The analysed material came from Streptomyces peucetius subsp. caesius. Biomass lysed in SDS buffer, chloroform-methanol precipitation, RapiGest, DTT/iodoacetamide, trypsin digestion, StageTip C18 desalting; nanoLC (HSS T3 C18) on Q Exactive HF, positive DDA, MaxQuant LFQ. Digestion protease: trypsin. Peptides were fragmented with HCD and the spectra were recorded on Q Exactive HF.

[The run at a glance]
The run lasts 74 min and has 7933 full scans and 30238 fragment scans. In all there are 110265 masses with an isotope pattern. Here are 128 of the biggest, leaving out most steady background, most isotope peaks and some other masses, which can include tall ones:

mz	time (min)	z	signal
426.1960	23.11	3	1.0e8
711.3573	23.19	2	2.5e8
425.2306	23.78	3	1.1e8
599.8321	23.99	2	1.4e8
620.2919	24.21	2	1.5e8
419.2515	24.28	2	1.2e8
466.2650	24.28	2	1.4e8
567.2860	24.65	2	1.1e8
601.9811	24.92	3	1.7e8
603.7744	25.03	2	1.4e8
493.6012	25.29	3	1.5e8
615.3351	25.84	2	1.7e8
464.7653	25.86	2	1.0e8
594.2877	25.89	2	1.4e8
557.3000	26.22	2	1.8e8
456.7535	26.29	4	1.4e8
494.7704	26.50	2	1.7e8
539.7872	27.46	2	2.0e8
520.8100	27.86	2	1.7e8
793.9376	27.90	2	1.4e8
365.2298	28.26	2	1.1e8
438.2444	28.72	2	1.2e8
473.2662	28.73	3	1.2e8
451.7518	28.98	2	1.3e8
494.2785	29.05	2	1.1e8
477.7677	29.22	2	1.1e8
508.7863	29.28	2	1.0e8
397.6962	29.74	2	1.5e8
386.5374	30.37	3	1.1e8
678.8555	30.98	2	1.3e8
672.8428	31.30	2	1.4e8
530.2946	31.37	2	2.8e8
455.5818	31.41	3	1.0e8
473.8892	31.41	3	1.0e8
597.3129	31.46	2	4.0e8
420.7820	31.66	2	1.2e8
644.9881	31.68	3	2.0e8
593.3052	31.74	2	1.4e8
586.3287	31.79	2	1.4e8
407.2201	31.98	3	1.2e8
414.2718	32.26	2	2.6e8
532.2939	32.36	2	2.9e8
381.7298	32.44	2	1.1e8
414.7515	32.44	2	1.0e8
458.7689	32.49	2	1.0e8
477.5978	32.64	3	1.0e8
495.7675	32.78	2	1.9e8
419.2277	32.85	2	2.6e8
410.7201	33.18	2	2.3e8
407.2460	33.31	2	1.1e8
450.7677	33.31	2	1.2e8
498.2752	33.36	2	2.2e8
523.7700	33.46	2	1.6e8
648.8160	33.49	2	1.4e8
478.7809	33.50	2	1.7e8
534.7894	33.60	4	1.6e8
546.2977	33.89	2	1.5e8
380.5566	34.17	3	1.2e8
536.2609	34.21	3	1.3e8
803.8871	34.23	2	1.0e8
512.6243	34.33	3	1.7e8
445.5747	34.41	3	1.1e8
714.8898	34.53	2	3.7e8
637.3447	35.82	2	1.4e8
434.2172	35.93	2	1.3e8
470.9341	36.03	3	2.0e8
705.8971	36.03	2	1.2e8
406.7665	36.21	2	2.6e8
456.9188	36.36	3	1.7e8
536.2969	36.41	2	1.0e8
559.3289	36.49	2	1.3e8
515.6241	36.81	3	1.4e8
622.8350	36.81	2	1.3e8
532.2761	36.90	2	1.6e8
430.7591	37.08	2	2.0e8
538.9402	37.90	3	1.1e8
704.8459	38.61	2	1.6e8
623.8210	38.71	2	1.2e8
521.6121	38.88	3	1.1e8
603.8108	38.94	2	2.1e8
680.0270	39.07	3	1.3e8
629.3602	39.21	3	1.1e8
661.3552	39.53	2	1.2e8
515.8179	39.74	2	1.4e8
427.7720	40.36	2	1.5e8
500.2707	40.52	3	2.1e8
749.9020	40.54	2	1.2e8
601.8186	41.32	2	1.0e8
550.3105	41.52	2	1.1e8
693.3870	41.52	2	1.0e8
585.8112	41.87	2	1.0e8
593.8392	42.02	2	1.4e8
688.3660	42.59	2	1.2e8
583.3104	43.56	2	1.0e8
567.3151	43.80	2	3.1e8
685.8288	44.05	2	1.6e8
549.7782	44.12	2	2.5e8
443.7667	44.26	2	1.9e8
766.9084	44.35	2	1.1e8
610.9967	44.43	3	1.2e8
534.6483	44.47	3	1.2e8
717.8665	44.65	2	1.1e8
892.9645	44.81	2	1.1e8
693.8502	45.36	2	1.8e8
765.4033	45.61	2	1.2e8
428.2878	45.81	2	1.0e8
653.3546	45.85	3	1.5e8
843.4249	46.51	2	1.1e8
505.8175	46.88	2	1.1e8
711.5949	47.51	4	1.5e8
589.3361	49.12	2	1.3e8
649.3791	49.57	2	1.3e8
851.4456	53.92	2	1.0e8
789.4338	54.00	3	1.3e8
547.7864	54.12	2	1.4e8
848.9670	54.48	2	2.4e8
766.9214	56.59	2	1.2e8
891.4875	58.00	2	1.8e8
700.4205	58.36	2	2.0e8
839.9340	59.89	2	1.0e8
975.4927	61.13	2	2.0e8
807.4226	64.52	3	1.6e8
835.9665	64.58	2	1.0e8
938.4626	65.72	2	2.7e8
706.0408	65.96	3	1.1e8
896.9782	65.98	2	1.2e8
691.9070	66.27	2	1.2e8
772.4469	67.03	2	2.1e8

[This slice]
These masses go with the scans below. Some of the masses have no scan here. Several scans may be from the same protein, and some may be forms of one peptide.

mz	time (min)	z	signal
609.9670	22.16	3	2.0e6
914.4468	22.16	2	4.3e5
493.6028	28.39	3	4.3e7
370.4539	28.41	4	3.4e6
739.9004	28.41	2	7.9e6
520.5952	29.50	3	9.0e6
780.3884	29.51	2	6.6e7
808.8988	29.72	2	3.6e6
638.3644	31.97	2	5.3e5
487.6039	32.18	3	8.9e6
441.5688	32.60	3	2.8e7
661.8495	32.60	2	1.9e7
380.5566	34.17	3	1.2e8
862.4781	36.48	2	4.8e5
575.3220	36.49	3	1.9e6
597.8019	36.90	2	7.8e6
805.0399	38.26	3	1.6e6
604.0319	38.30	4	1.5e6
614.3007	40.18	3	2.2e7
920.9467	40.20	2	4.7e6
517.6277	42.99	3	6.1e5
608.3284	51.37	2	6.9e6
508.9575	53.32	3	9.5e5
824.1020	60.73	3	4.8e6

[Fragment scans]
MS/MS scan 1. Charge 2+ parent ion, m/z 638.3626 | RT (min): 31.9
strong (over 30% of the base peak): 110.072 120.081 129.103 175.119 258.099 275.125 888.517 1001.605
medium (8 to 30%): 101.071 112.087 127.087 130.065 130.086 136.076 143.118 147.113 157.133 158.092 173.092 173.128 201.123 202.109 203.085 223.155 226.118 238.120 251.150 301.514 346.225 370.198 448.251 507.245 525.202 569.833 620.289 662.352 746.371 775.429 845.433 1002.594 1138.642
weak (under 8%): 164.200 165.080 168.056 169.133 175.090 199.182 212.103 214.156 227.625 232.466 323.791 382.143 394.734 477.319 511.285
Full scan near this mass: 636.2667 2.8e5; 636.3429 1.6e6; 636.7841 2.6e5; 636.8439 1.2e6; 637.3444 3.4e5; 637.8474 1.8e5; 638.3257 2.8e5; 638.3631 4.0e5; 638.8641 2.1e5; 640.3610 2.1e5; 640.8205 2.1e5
Suggested sequence: HHLLLVDTATR (99%)
Fragment annotation: imm. H 110.072, imm. R-NH3 112.087, y1-NH3 158.092, int TA 173.092, y1 175.119, int HL-CO 223.155, int HL 251.150, b2 275.125, b3-H2O 370.198, y4 448.251, int HLLL 477.319, y10^2 569.833, y6 662.352, y7 775.429, y8 888.517, y9 1001.605, y10 1138.642

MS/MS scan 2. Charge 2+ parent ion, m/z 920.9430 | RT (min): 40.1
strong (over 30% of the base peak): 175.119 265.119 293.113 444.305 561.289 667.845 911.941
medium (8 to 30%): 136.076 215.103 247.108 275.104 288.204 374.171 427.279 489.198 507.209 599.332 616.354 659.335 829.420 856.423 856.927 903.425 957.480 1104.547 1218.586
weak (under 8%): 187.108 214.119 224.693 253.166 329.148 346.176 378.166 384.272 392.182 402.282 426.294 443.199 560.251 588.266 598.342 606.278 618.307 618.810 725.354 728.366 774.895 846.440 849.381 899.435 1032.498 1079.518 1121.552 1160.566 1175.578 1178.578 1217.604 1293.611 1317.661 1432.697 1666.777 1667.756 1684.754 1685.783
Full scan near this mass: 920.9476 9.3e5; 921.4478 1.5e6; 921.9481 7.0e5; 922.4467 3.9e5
Suggested sequence: EYVDVNFQTEGDLRR (99%)
Source protein: Small ribosomal subunit protein uS13 (rpsM, A0ABY6IA36)
Fragment annotation: imm. Y 136.076, y1 175.119, int VD-CO 187.108, int VN 214.119, int VD 215.103, a2 265.119, b2-H2O 275.104, b2 293.113, int DVN 329.148, b3-H2O 374.171, int YVD 378.166, b3 392.182, y3-H2O 426.294, y3-NH3 427.279, y3 444.305, b4-H2O 489.198, b4 507.209, y9^2 561.289, b5-H2O 588.266, y5-H2O 598.342, y5-NH3 599.332, b5 606.278, y5 616.354, y10^2 618.307, y10^2 M+1 618.810, y11-NH3^2 659.335, y11^2 667.845, y12^2 725.354, y6-NH3 728.366, y13^2 774.895, y7-NH3 829.420, y7 846.440, b7-H2O 849.381, y14^2 856.423, y14^2 M+1 856.927, prec-H2O^2 911.941, y8-NH3 957.480, y9-NH3 1104.547, y10-H2O 1217.604, y10-NH3 1218.586, y11-NH3 1317.661, b14 1666.777

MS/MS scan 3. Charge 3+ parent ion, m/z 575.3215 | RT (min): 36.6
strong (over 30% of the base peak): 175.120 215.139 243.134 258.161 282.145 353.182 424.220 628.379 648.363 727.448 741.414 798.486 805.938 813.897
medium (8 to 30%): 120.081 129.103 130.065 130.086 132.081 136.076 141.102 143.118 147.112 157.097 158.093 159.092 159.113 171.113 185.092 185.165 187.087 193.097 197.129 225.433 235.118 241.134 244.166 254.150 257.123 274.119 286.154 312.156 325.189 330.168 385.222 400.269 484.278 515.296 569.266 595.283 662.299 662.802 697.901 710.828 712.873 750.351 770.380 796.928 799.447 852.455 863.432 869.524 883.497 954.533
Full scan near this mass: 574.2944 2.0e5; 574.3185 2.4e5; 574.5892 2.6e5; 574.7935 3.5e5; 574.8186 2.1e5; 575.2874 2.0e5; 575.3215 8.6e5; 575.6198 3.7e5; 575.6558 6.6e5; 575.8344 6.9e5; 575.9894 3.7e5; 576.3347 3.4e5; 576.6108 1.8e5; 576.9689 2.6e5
Suggested sequence: IESVGAGRAPEGLGGVVR (90%)
Fragment annotation: y1-NH3 158.093, y1 175.120, a2 215.139, b2 243.134, b3-H2O 312.156, b3 330.168, y14^2 648.363, y15^2 697.901, y16^2 741.414, y17-H2O^2 796.928, y17^2 805.938, y9 883.497, y10 954.533

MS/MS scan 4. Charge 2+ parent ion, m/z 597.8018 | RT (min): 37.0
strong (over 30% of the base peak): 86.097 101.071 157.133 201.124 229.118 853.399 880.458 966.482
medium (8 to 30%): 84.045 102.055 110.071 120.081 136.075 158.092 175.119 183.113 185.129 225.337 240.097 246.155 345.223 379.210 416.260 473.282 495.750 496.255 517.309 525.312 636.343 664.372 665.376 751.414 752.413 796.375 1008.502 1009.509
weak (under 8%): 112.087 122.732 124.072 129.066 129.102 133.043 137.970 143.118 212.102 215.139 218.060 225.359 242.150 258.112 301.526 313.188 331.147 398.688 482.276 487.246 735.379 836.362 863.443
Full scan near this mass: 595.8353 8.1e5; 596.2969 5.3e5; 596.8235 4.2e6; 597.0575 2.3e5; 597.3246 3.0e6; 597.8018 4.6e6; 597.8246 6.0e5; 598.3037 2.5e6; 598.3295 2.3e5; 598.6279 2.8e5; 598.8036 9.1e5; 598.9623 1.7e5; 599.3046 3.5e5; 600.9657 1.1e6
Suggested sequence: VEIGC[Carbamidomethyl]YQGLR (99%)
Source protein: Small ribosomal subunit protein uS13 (rpsM, A0ABY6IA36)
Fragment annotation: imm. E-H2O 84.045, imm. L/I 86.097, imm. Q 101.071, imm. E 102.055, imm. R-NH3 112.087, imm. C(cam) 133.043, imm. Y 136.075, y1-NH3 158.092, y1 175.119, a2 201.124, int GC[Carbamidomethyl] 218.060, b2 229.118, y3 345.223, y6^2 398.688, y4 473.282, y5 636.343, y6 796.375, y7-NH3 836.362, y7 853.399, y8 966.482
Another precursor seems to contribute: ALQESFTAVAR, charge 2, m/z 596.82; its peaks: b2 185.129, y2 246.155, b3 313.188, y4 416.260, y5 517.309, y6 664.372, y9 1008.502

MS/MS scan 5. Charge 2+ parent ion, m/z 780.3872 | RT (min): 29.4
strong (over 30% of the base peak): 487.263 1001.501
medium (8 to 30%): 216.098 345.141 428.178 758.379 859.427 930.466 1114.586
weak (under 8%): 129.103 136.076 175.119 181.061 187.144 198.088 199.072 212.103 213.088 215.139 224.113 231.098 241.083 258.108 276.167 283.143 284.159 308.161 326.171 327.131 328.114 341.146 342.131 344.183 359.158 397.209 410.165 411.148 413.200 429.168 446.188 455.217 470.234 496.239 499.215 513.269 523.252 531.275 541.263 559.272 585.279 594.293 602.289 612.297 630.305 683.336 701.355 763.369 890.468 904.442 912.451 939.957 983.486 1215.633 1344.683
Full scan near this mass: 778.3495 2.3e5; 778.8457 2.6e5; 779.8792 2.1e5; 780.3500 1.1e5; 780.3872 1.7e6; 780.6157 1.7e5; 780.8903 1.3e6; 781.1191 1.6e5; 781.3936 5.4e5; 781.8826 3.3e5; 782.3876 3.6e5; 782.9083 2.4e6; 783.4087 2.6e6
Suggested sequence: SQETLAATGVDPNTR (99%)
Source protein: Small ribosomal subunit protein uS13 (rpsM, A0ABY6IA36)
Fragment annotation: y1 175.119, int TL-CO 187.144, b2-H2O 198.088, b2-NH3 199.072, int PN 212.103, int DP 213.088, int TL 215.139, b2 216.098, int ET 231.098, int QE 258.108, y2 276.167, int ETL-H2O 326.171, b3-H2O 327.131, b3-NH3 328.114, int QET-H2O 341.146, int ETL 344.183, b3 345.141, int QET 359.158, b4-H2O 428.178, b4 446.188, y4-NH3 470.234, y4 487.263, a5 531.275, b5-H2O 541.263, b5 559.272, y5 602.289, b6-H2O 612.297, b6 630.305, b7-H2O 683.336, y7 758.379, y9-H2O 912.451, y9 930.466, y10-H2O 983.486, y10 1001.501, y11 1114.586, y12 1215.633, y13 1344.683

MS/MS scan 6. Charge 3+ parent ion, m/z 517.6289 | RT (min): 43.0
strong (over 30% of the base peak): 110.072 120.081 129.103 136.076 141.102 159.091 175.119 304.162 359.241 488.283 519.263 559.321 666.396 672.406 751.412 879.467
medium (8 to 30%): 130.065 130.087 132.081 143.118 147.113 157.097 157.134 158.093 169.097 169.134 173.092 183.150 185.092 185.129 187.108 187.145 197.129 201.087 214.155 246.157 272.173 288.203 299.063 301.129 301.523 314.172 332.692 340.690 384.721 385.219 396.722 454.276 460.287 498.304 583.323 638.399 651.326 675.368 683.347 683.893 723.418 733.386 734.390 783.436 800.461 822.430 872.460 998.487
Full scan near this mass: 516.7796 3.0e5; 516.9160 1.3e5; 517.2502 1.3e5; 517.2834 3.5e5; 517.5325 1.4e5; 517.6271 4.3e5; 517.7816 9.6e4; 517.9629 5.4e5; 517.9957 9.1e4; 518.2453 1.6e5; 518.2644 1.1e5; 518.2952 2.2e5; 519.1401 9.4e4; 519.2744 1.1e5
Suggested sequence: SPLREPAQLAELAR (99%)
Source protein: Amino acid deaminase/aldolase (OGH68_06695, A0ABY6I2H6)
Fragment annotation: int PA-CO 141.102, a2 157.097, int LA-CO 157.134, y1-NH3 158.093, int PA 169.097, int AE-CO 173.092, y1 175.119, b2 185.092, int LA 185.129, int AE 201.087, y2 246.157, int LAE 314.172, b6^2 340.690, y3 359.241, b4 454.276, y4 488.283, y5 559.321, b5 583.323, y6 672.406, y12^2 683.893, y13-H2O^2 723.418, b7-NH3 734.390, b7 751.412, y7-NH3 783.436, y7 800.461, b8 879.467

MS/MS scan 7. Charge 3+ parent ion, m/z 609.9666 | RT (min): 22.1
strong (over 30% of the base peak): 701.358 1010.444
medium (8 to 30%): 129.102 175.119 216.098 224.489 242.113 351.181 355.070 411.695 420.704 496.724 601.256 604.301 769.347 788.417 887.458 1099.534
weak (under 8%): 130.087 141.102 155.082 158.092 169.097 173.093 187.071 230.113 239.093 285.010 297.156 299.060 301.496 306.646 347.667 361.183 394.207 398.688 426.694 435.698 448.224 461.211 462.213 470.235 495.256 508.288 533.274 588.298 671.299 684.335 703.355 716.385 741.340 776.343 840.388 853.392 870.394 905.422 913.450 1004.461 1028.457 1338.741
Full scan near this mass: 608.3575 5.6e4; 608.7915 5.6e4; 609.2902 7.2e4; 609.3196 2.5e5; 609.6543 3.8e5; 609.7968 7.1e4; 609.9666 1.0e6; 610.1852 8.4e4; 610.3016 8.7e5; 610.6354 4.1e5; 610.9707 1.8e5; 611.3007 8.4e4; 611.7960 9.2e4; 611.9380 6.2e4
Suggested sequence: AERDEPATASVPAQTER (99%)
Fragment annotation: int PA-CO 141.102, y1-NH3 158.092, int PA 169.097, a2 173.093, y1 175.119, int QT 230.113, int PAQ 297.156, y6^2 351.181, b8-H2O^2 426.694, b8^2 435.698, b9-H2O^2 462.213, y4 533.274, b5 601.256, y5 604.301, y6-NH3 684.335, y6 701.358, b7 769.347, b8 870.394, y8 887.458, b10-H2O 1010.444, b10 1028.457

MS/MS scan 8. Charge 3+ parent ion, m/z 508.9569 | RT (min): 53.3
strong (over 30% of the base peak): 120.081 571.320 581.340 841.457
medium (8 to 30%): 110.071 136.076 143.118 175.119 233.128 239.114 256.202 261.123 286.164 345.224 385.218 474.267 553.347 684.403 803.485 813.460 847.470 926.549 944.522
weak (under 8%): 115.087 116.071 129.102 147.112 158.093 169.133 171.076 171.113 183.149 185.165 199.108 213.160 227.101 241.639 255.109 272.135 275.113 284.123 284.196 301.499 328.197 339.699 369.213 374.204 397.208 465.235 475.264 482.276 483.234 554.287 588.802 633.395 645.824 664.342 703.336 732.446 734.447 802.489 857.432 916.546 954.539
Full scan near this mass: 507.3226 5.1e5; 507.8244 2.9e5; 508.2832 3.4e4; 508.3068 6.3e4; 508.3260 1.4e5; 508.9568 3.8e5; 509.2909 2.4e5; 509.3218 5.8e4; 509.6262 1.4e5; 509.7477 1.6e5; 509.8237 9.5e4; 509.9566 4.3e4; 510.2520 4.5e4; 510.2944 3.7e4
Suggested sequence: DRLPVPYLPEGLR (99%)
Source protein: Amino acid deaminase/aldolase (OGH68_06695, A0ABY6I2H6)
Fragment annotation: imm. Y 136.076, int GL-CO 143.118, y1-NH3 158.093, int GL 171.113, y1 175.119, int PE-CO 199.108, int PE 227.101, b4-NH3^2 233.128, b4^2 241.639, b2-NH3 255.109, int PY 261.123, b2 272.135, int PEG 284.123, y5^2 286.164, y3-NH3 328.197, b6^2 339.699, y3 345.224, int PYL 374.204, b3 385.218, int LPEG 397.208, y4 474.267, b4 482.276, a5 553.347, y5 571.320, b5 581.340, y6 684.403, a7 813.460, b7 841.457, y7 847.470, a8 926.549, y8 944.522, b8 954.539

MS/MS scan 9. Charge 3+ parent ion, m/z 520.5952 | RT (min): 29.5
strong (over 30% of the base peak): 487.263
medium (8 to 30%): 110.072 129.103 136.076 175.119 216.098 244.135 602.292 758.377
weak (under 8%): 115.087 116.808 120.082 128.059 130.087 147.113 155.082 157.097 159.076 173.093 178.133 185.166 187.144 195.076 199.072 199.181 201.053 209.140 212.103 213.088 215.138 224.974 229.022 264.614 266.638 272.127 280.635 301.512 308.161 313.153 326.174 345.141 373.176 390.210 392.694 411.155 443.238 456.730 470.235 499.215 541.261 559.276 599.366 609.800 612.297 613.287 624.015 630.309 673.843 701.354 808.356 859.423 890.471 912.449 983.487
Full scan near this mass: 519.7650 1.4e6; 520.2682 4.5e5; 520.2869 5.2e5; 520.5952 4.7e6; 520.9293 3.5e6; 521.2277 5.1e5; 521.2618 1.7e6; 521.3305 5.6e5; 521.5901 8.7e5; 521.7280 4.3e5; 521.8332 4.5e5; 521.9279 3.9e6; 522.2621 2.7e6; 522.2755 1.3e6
Same neutral mass as scan 5, in a different charge state and at about the same time. The peaks in common include that scan's b2, b3, b5, b6, y1, y4, y5 and y7.
Suggested sequence: SQETLAATGVDPNTR (99%)
Source protein: Small ribosomal subunit protein uS13 (rpsM, A0ABY6IA36)
Fragment annotation: int GV-CO 129.103, int AT-H2O 155.082, int GV 157.097, int TG 159.076, int AT 173.093, y1 175.119, int TL-CO 187.144, b2-NH3 199.072, int PN 212.103, int DP 213.088, int TL 215.138, b2 216.098, y4^2 244.135, int PNT 313.153, b3 345.141, y3 390.210, y9-H2O^2 456.730, y4-NH3 470.235, y4 487.263, b5-H2O 541.261, b5 559.276, y5 602.292, b6-H2O 612.297, b6-NH3 613.287, b6 630.309, b7 701.354, y7 758.377, b9 859.423, y9-H2O 912.449, y10-H2O 983.487

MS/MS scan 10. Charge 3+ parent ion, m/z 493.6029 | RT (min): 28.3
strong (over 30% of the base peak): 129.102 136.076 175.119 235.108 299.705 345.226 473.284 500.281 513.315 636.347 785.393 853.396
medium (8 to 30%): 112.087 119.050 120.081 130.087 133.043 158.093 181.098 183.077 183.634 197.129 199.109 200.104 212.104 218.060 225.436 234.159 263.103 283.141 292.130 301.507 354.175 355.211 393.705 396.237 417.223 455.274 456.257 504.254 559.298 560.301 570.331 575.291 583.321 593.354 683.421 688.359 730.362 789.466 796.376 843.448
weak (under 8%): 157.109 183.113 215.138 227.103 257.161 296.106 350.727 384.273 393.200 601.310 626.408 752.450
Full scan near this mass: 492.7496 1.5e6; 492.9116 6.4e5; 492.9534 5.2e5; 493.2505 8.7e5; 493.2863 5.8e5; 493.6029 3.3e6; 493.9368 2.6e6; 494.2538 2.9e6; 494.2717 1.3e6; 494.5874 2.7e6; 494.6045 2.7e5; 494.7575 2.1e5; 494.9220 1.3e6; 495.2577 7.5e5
Relative to scan 4, the neutral mass is about 284.20 Da heavier. The peaks in common include that scan's y1, y3, y4, y5, y6 and y7. Shifted by that mass: scan 4's b2 to 513.315 (b4 here).
Suggested sequence: RKVEIGC[Carbamidomethyl]YQGLR (99%)
Source protein: Small ribosomal subunit protein uS13 (rpsM, A0ABY6IA36)
Fragment annotation: imm. R-NH3 112.087, imm. C(cam) 133.043, imm. Y 136.076, y1-H2O 157.109, y1-NH3 158.093, y1 175.119, b3-H2O^2 183.634, int GC[Carbamidomethyl] 218.060, b4^2 257.161, int YQ 292.130, y3 345.226, b3 384.273, y4-H2O 455.274, y4-NH3 456.257, y4 473.284, b4 513.315, b5 626.408, y5 636.347, b6 683.421, y6 796.376, b7 843.448, y7 853.396

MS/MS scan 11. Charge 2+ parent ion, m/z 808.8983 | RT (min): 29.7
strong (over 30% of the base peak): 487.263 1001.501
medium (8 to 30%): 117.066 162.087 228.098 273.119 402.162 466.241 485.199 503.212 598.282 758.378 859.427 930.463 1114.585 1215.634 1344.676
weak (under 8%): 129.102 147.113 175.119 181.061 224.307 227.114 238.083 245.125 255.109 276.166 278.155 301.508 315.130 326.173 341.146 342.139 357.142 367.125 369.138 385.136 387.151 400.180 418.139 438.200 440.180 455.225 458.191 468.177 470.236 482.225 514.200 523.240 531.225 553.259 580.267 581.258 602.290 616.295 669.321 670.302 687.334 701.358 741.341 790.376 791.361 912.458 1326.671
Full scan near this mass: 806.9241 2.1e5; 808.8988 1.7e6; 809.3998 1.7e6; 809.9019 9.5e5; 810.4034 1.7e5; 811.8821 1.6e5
Against scan 9, the neutral mass is about 57.02 Da heavier. Shared peaks include scan 9's y1, y4 and y5. Shifted by that mass: that scan's b2 to 273.119, b3 to 402.162, b5 to 616.295, b6 to 687.334.
Suggested sequence: [Carbamidomethyl]-SQETLAATGVDPNTR (70%); something else (30%)
Source protein: Small ribosomal subunit protein uS13 (rpsM, A0ABY6IA36), if the peptide is right
Fragment annotation: a1 117.066, y1 175.119, a2 245.125, b2-H2O 255.109, b2 273.119, y2 276.166, b3-NH3 385.136, b3 402.162, y4-NH3 470.236, b4-H2O 485.199, y4 487.263, b4 503.212, b5-H2O 598.282, y5 602.290, b5 616.295, b6-H2O 669.321, b6-NH3 670.302, b6 687.334, y6 701.358, b7-NH3 741.341, y9-H2O 912.458, y9 930.463, y10 1001.501, y11 1114.585, y12 1215.634, y13-H2O 1326.671, y13 1344.676

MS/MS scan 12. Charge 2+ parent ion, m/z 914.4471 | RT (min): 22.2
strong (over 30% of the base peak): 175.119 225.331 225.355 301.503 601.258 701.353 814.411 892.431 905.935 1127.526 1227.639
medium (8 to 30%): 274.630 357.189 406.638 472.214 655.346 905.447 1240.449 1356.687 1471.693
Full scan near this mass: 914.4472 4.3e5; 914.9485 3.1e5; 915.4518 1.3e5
Same neutral mass as scan 7, in a different charge state and at about the same time. The peaks in common include that scan's b5, y1 and y6.
Suggested sequence: AERDEPATASVPAQTER (90%)
Fragment annotation: y1 175.119, b3 357.189, b4 472.214, b5 601.258, y6 701.353, y15^2 814.411, prec-H2O^2 905.447, prec-NH3^2 905.935, b11 1127.526, y12 1227.639, y13 1356.687, y14 1471.693

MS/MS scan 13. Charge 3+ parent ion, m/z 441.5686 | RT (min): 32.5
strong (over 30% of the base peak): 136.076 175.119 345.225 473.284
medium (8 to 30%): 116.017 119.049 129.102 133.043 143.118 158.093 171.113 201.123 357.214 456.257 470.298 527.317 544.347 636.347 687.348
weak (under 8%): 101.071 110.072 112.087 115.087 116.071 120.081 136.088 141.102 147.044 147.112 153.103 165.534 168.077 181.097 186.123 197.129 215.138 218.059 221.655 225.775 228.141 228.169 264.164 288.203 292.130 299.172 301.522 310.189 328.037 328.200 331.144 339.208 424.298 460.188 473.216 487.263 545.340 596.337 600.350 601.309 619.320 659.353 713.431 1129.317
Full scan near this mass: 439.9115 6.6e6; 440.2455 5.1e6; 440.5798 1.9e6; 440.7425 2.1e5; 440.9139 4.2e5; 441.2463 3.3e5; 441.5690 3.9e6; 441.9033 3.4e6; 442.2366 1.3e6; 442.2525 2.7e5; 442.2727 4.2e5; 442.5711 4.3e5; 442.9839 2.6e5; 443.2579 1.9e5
Against scan 4, the neutral mass is about 128.09 Da heavier. Shared peaks include that scan's y1, y3, y4 and y5. Moved by the same mass: scan 4's b2 to 357.214 (b3 here).
Suggested sequence: KVEIGC[Carbamidomethyl]YQGLR (99%)
Source protein: Small ribosomal subunit protein uS13 (rpsM, A0ABY6IA36)
Fragment annotation: imm. Q 101.071, imm. R-NH3 112.087, imm. C(cam) 133.043, imm. Y 136.076, int IG-CO 143.118, y1-NH3 158.093, int IG 171.113, y1 175.119, int GC[Carbamidomethyl] 218.059, b2 228.169, b5^2 264.164, y2 288.203, int YQ 292.130, int QGL 299.172, y3-NH3 328.200, int IGC[Carbamidomethyl] 331.144, y3 345.225, b3 357.214, y4-NH3 456.257, int EIGC[Carbamidomethyl] 460.188, b4 470.298, y4 473.284, b5 527.317, y5-NH3 619.320, y5 636.347, a6 659.353, b6 687.348

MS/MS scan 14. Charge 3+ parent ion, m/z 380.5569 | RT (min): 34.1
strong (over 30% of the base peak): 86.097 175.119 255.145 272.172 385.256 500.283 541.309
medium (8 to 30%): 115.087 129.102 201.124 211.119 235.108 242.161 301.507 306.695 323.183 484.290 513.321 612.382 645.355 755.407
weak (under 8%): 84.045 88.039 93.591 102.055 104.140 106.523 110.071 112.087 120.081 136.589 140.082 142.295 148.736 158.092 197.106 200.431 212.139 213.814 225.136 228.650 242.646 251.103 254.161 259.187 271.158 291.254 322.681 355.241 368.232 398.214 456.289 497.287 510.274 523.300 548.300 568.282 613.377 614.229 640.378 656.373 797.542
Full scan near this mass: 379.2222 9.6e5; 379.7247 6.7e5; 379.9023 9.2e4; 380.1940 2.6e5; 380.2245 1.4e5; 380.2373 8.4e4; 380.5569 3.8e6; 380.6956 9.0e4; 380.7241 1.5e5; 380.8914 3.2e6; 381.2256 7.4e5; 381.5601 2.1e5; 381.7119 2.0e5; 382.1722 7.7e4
Suggested sequence: AR[Methyl]LEGVDLPR (80%); ARLE[Methyl]GVDLPR (5%)
Source protein: Small ribosomal subunit protein uS13 (rpsM, A0ABY6IA36)
Fragment annotation under the best match: imm. E-H2O 84.045, imm. L/I 86.097, imm. D 88.039, imm. E 102.055, imm. R-NH3 112.087, y2^2 136.589, y1-NH3 158.092, y1 175.119, b2-NH3 225.136, b2 242.161, b4^2 242.646, y2-H2O 254.161, y2-NH3 255.145, b5^2 271.158, y2 272.172, y3-NH3 368.232, y3 385.256, b4 484.290, y4 500.283, b5-H2O 523.300, b5 541.309, a6 612.382, b6 640.378, y6 656.373, b7 755.407

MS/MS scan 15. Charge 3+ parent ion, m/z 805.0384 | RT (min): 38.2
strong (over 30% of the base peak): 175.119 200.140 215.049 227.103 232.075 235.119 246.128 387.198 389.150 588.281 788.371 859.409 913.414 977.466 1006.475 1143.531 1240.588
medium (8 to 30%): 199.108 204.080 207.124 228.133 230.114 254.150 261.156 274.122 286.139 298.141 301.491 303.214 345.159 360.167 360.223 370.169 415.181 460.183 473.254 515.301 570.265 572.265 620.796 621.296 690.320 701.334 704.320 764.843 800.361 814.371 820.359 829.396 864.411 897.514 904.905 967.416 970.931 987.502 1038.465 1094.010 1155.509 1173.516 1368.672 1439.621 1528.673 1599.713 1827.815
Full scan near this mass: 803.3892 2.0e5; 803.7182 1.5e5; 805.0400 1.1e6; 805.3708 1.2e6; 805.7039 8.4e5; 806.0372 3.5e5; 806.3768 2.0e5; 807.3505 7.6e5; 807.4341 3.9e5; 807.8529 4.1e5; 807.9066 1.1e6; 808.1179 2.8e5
Suggested sequence: KAC[Carbamidomethyl]LN[Deamidated]PEAGGSSPHFASWQPDR (99%)
Fragment annotation: y1 175.119, int PE-CO 199.108, b2 200.140, int AC[Carbamidomethyl]-CO 204.080, int PH-CO 207.124, int PE 227.103, int AC[Carbamidomethyl] 232.075, int PH 235.119, int C[Carbamidomethyl]L-CO 246.128, int C[Carbamidomethyl]L 274.122, int PEA 298.141, int AC[Carbamidomethyl]L 345.159, b3 360.167, y3-NH3 370.169, y3 387.198, int C[Carbamidomethyl]LN[Deamidated] 389.150, int AC[Carbamidomethyl]LN[Deamidated] 460.183, b4 473.254, b5-H2O 570.265, y9^2 572.265, b5 588.281, y10^2 620.796, y10^2 M+1 621.296, y5 701.334, b14^2 704.320, y14^2 764.843, y6 788.371, y15^2 800.361, b7 814.371, y7 859.409, y17-NH3^2 904.905, y17^2 913.414, y18^2 970.931, y8 1006.475, y9 1143.531, b12-H2O 1155.509, b12 1173.516, y10 1240.588, y14 1528.673, y15 1599.713

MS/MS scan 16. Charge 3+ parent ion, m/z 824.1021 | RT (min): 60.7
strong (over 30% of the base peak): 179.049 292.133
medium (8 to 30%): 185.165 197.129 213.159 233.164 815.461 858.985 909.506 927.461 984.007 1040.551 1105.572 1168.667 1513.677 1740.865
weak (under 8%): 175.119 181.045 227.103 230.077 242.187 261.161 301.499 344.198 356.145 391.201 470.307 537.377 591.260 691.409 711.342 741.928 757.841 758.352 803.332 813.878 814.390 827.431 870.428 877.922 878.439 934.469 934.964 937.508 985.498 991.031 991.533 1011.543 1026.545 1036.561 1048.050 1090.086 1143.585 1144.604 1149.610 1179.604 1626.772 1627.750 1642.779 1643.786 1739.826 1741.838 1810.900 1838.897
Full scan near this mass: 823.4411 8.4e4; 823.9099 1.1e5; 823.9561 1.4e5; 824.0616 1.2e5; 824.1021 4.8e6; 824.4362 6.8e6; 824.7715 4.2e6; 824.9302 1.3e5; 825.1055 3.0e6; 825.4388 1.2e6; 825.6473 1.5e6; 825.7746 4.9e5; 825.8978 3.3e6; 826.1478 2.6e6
Suggested sequence: LFDNYTSFTGRPAALFAQPVVR (99%)
Source protein: Amino acid deaminase/aldolase (OGH68_06695, A0ABY6I2H6)
Fragment annotation: y1 175.119, a2 233.164, b2 261.161, y4 470.307, y13^2 691.409, y14^2 741.928, y15^2 815.461, y16^2 858.985, y17^2 909.506, y18^2 991.031, y18^2 M+1 991.533, y19^2 1048.050, y20^2 1105.572, y11 1168.667

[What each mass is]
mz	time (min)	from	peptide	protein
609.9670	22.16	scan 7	AERDEPATASVPAQTER	-
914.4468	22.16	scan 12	AERDEPATASVPAQTER	-
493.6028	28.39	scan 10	RKVEIGC[Carbamidomethyl]YQGLR	rpsM
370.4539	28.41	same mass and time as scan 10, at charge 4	RKVEIGC[Carbamidomethyl]YQGLR	rpsM
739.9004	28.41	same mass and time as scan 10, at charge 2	RKVEIGC[Carbamidomethyl]YQGLR	rpsM
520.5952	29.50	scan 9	SQETLAATGVDPNTR	rpsM
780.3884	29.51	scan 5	SQETLAATGVDPNTR	rpsM
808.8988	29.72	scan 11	[Carbamidomethyl]-SQETLAATGVDPNTR (uncertain)	rpsM, if the peptide is right
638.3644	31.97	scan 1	HHLLLVDTATR	-
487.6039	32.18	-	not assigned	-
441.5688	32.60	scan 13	KVEIGC[Carbamidomethyl]YQGLR	rpsM
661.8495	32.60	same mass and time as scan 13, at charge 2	KVEIGC[Carbamidomethyl]YQGLR	rpsM
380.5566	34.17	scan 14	AR[Methyl]LEGVDLPR (site uncertain)	rpsM
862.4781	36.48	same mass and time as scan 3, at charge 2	IESVGAGRAPEGLGGVVR	-
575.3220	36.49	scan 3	IESVGAGRAPEGLGGVVR	-
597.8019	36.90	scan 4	VEIGC[Carbamidomethyl]YQGLR	rpsM
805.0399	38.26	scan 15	KAC[Carbamidomethyl]LN[Deamidated]PEAGGSSPHFASWQPDR	-
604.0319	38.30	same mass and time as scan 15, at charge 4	KAC[Carbamidomethyl]LN[Deamidated]PEAGGSSPHFASWQPDR	-
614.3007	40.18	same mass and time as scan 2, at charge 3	EYVDVNFQTEGDLRR	rpsM
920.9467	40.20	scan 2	EYVDVNFQTEGDLRR	rpsM
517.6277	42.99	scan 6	SPLREPAQLAELAR	Amino acid deaminase/aldolase (A0ABY6I2H6)
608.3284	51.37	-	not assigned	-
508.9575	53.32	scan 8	DRLPVPYLPEGLR	Amino acid deaminase/aldolase (A0ABY6I2H6)
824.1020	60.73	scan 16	LFDNYTSFTGRPAALFAQPVVR	Amino acid deaminase/aldolase (A0ABY6I2H6)

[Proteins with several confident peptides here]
- Scans 2, 4, 5, 9, 10, 13 and 14: 6 peptides of Small ribosomal subunit protein uS13 (rpsM, A0ABY6IA36). These scans cover residues 2-11, 30-44, 58-72 and 80-91 of its 126 residues. Scan 11 may belong here too.
- Scans 6, 8 and 16: 3 peptides of Amino acid deaminase/aldolase (OGH68_06695, A0ABY6I2H6). These scans cover residues 163-176, 276-297 and 320-332 of its 400 residues.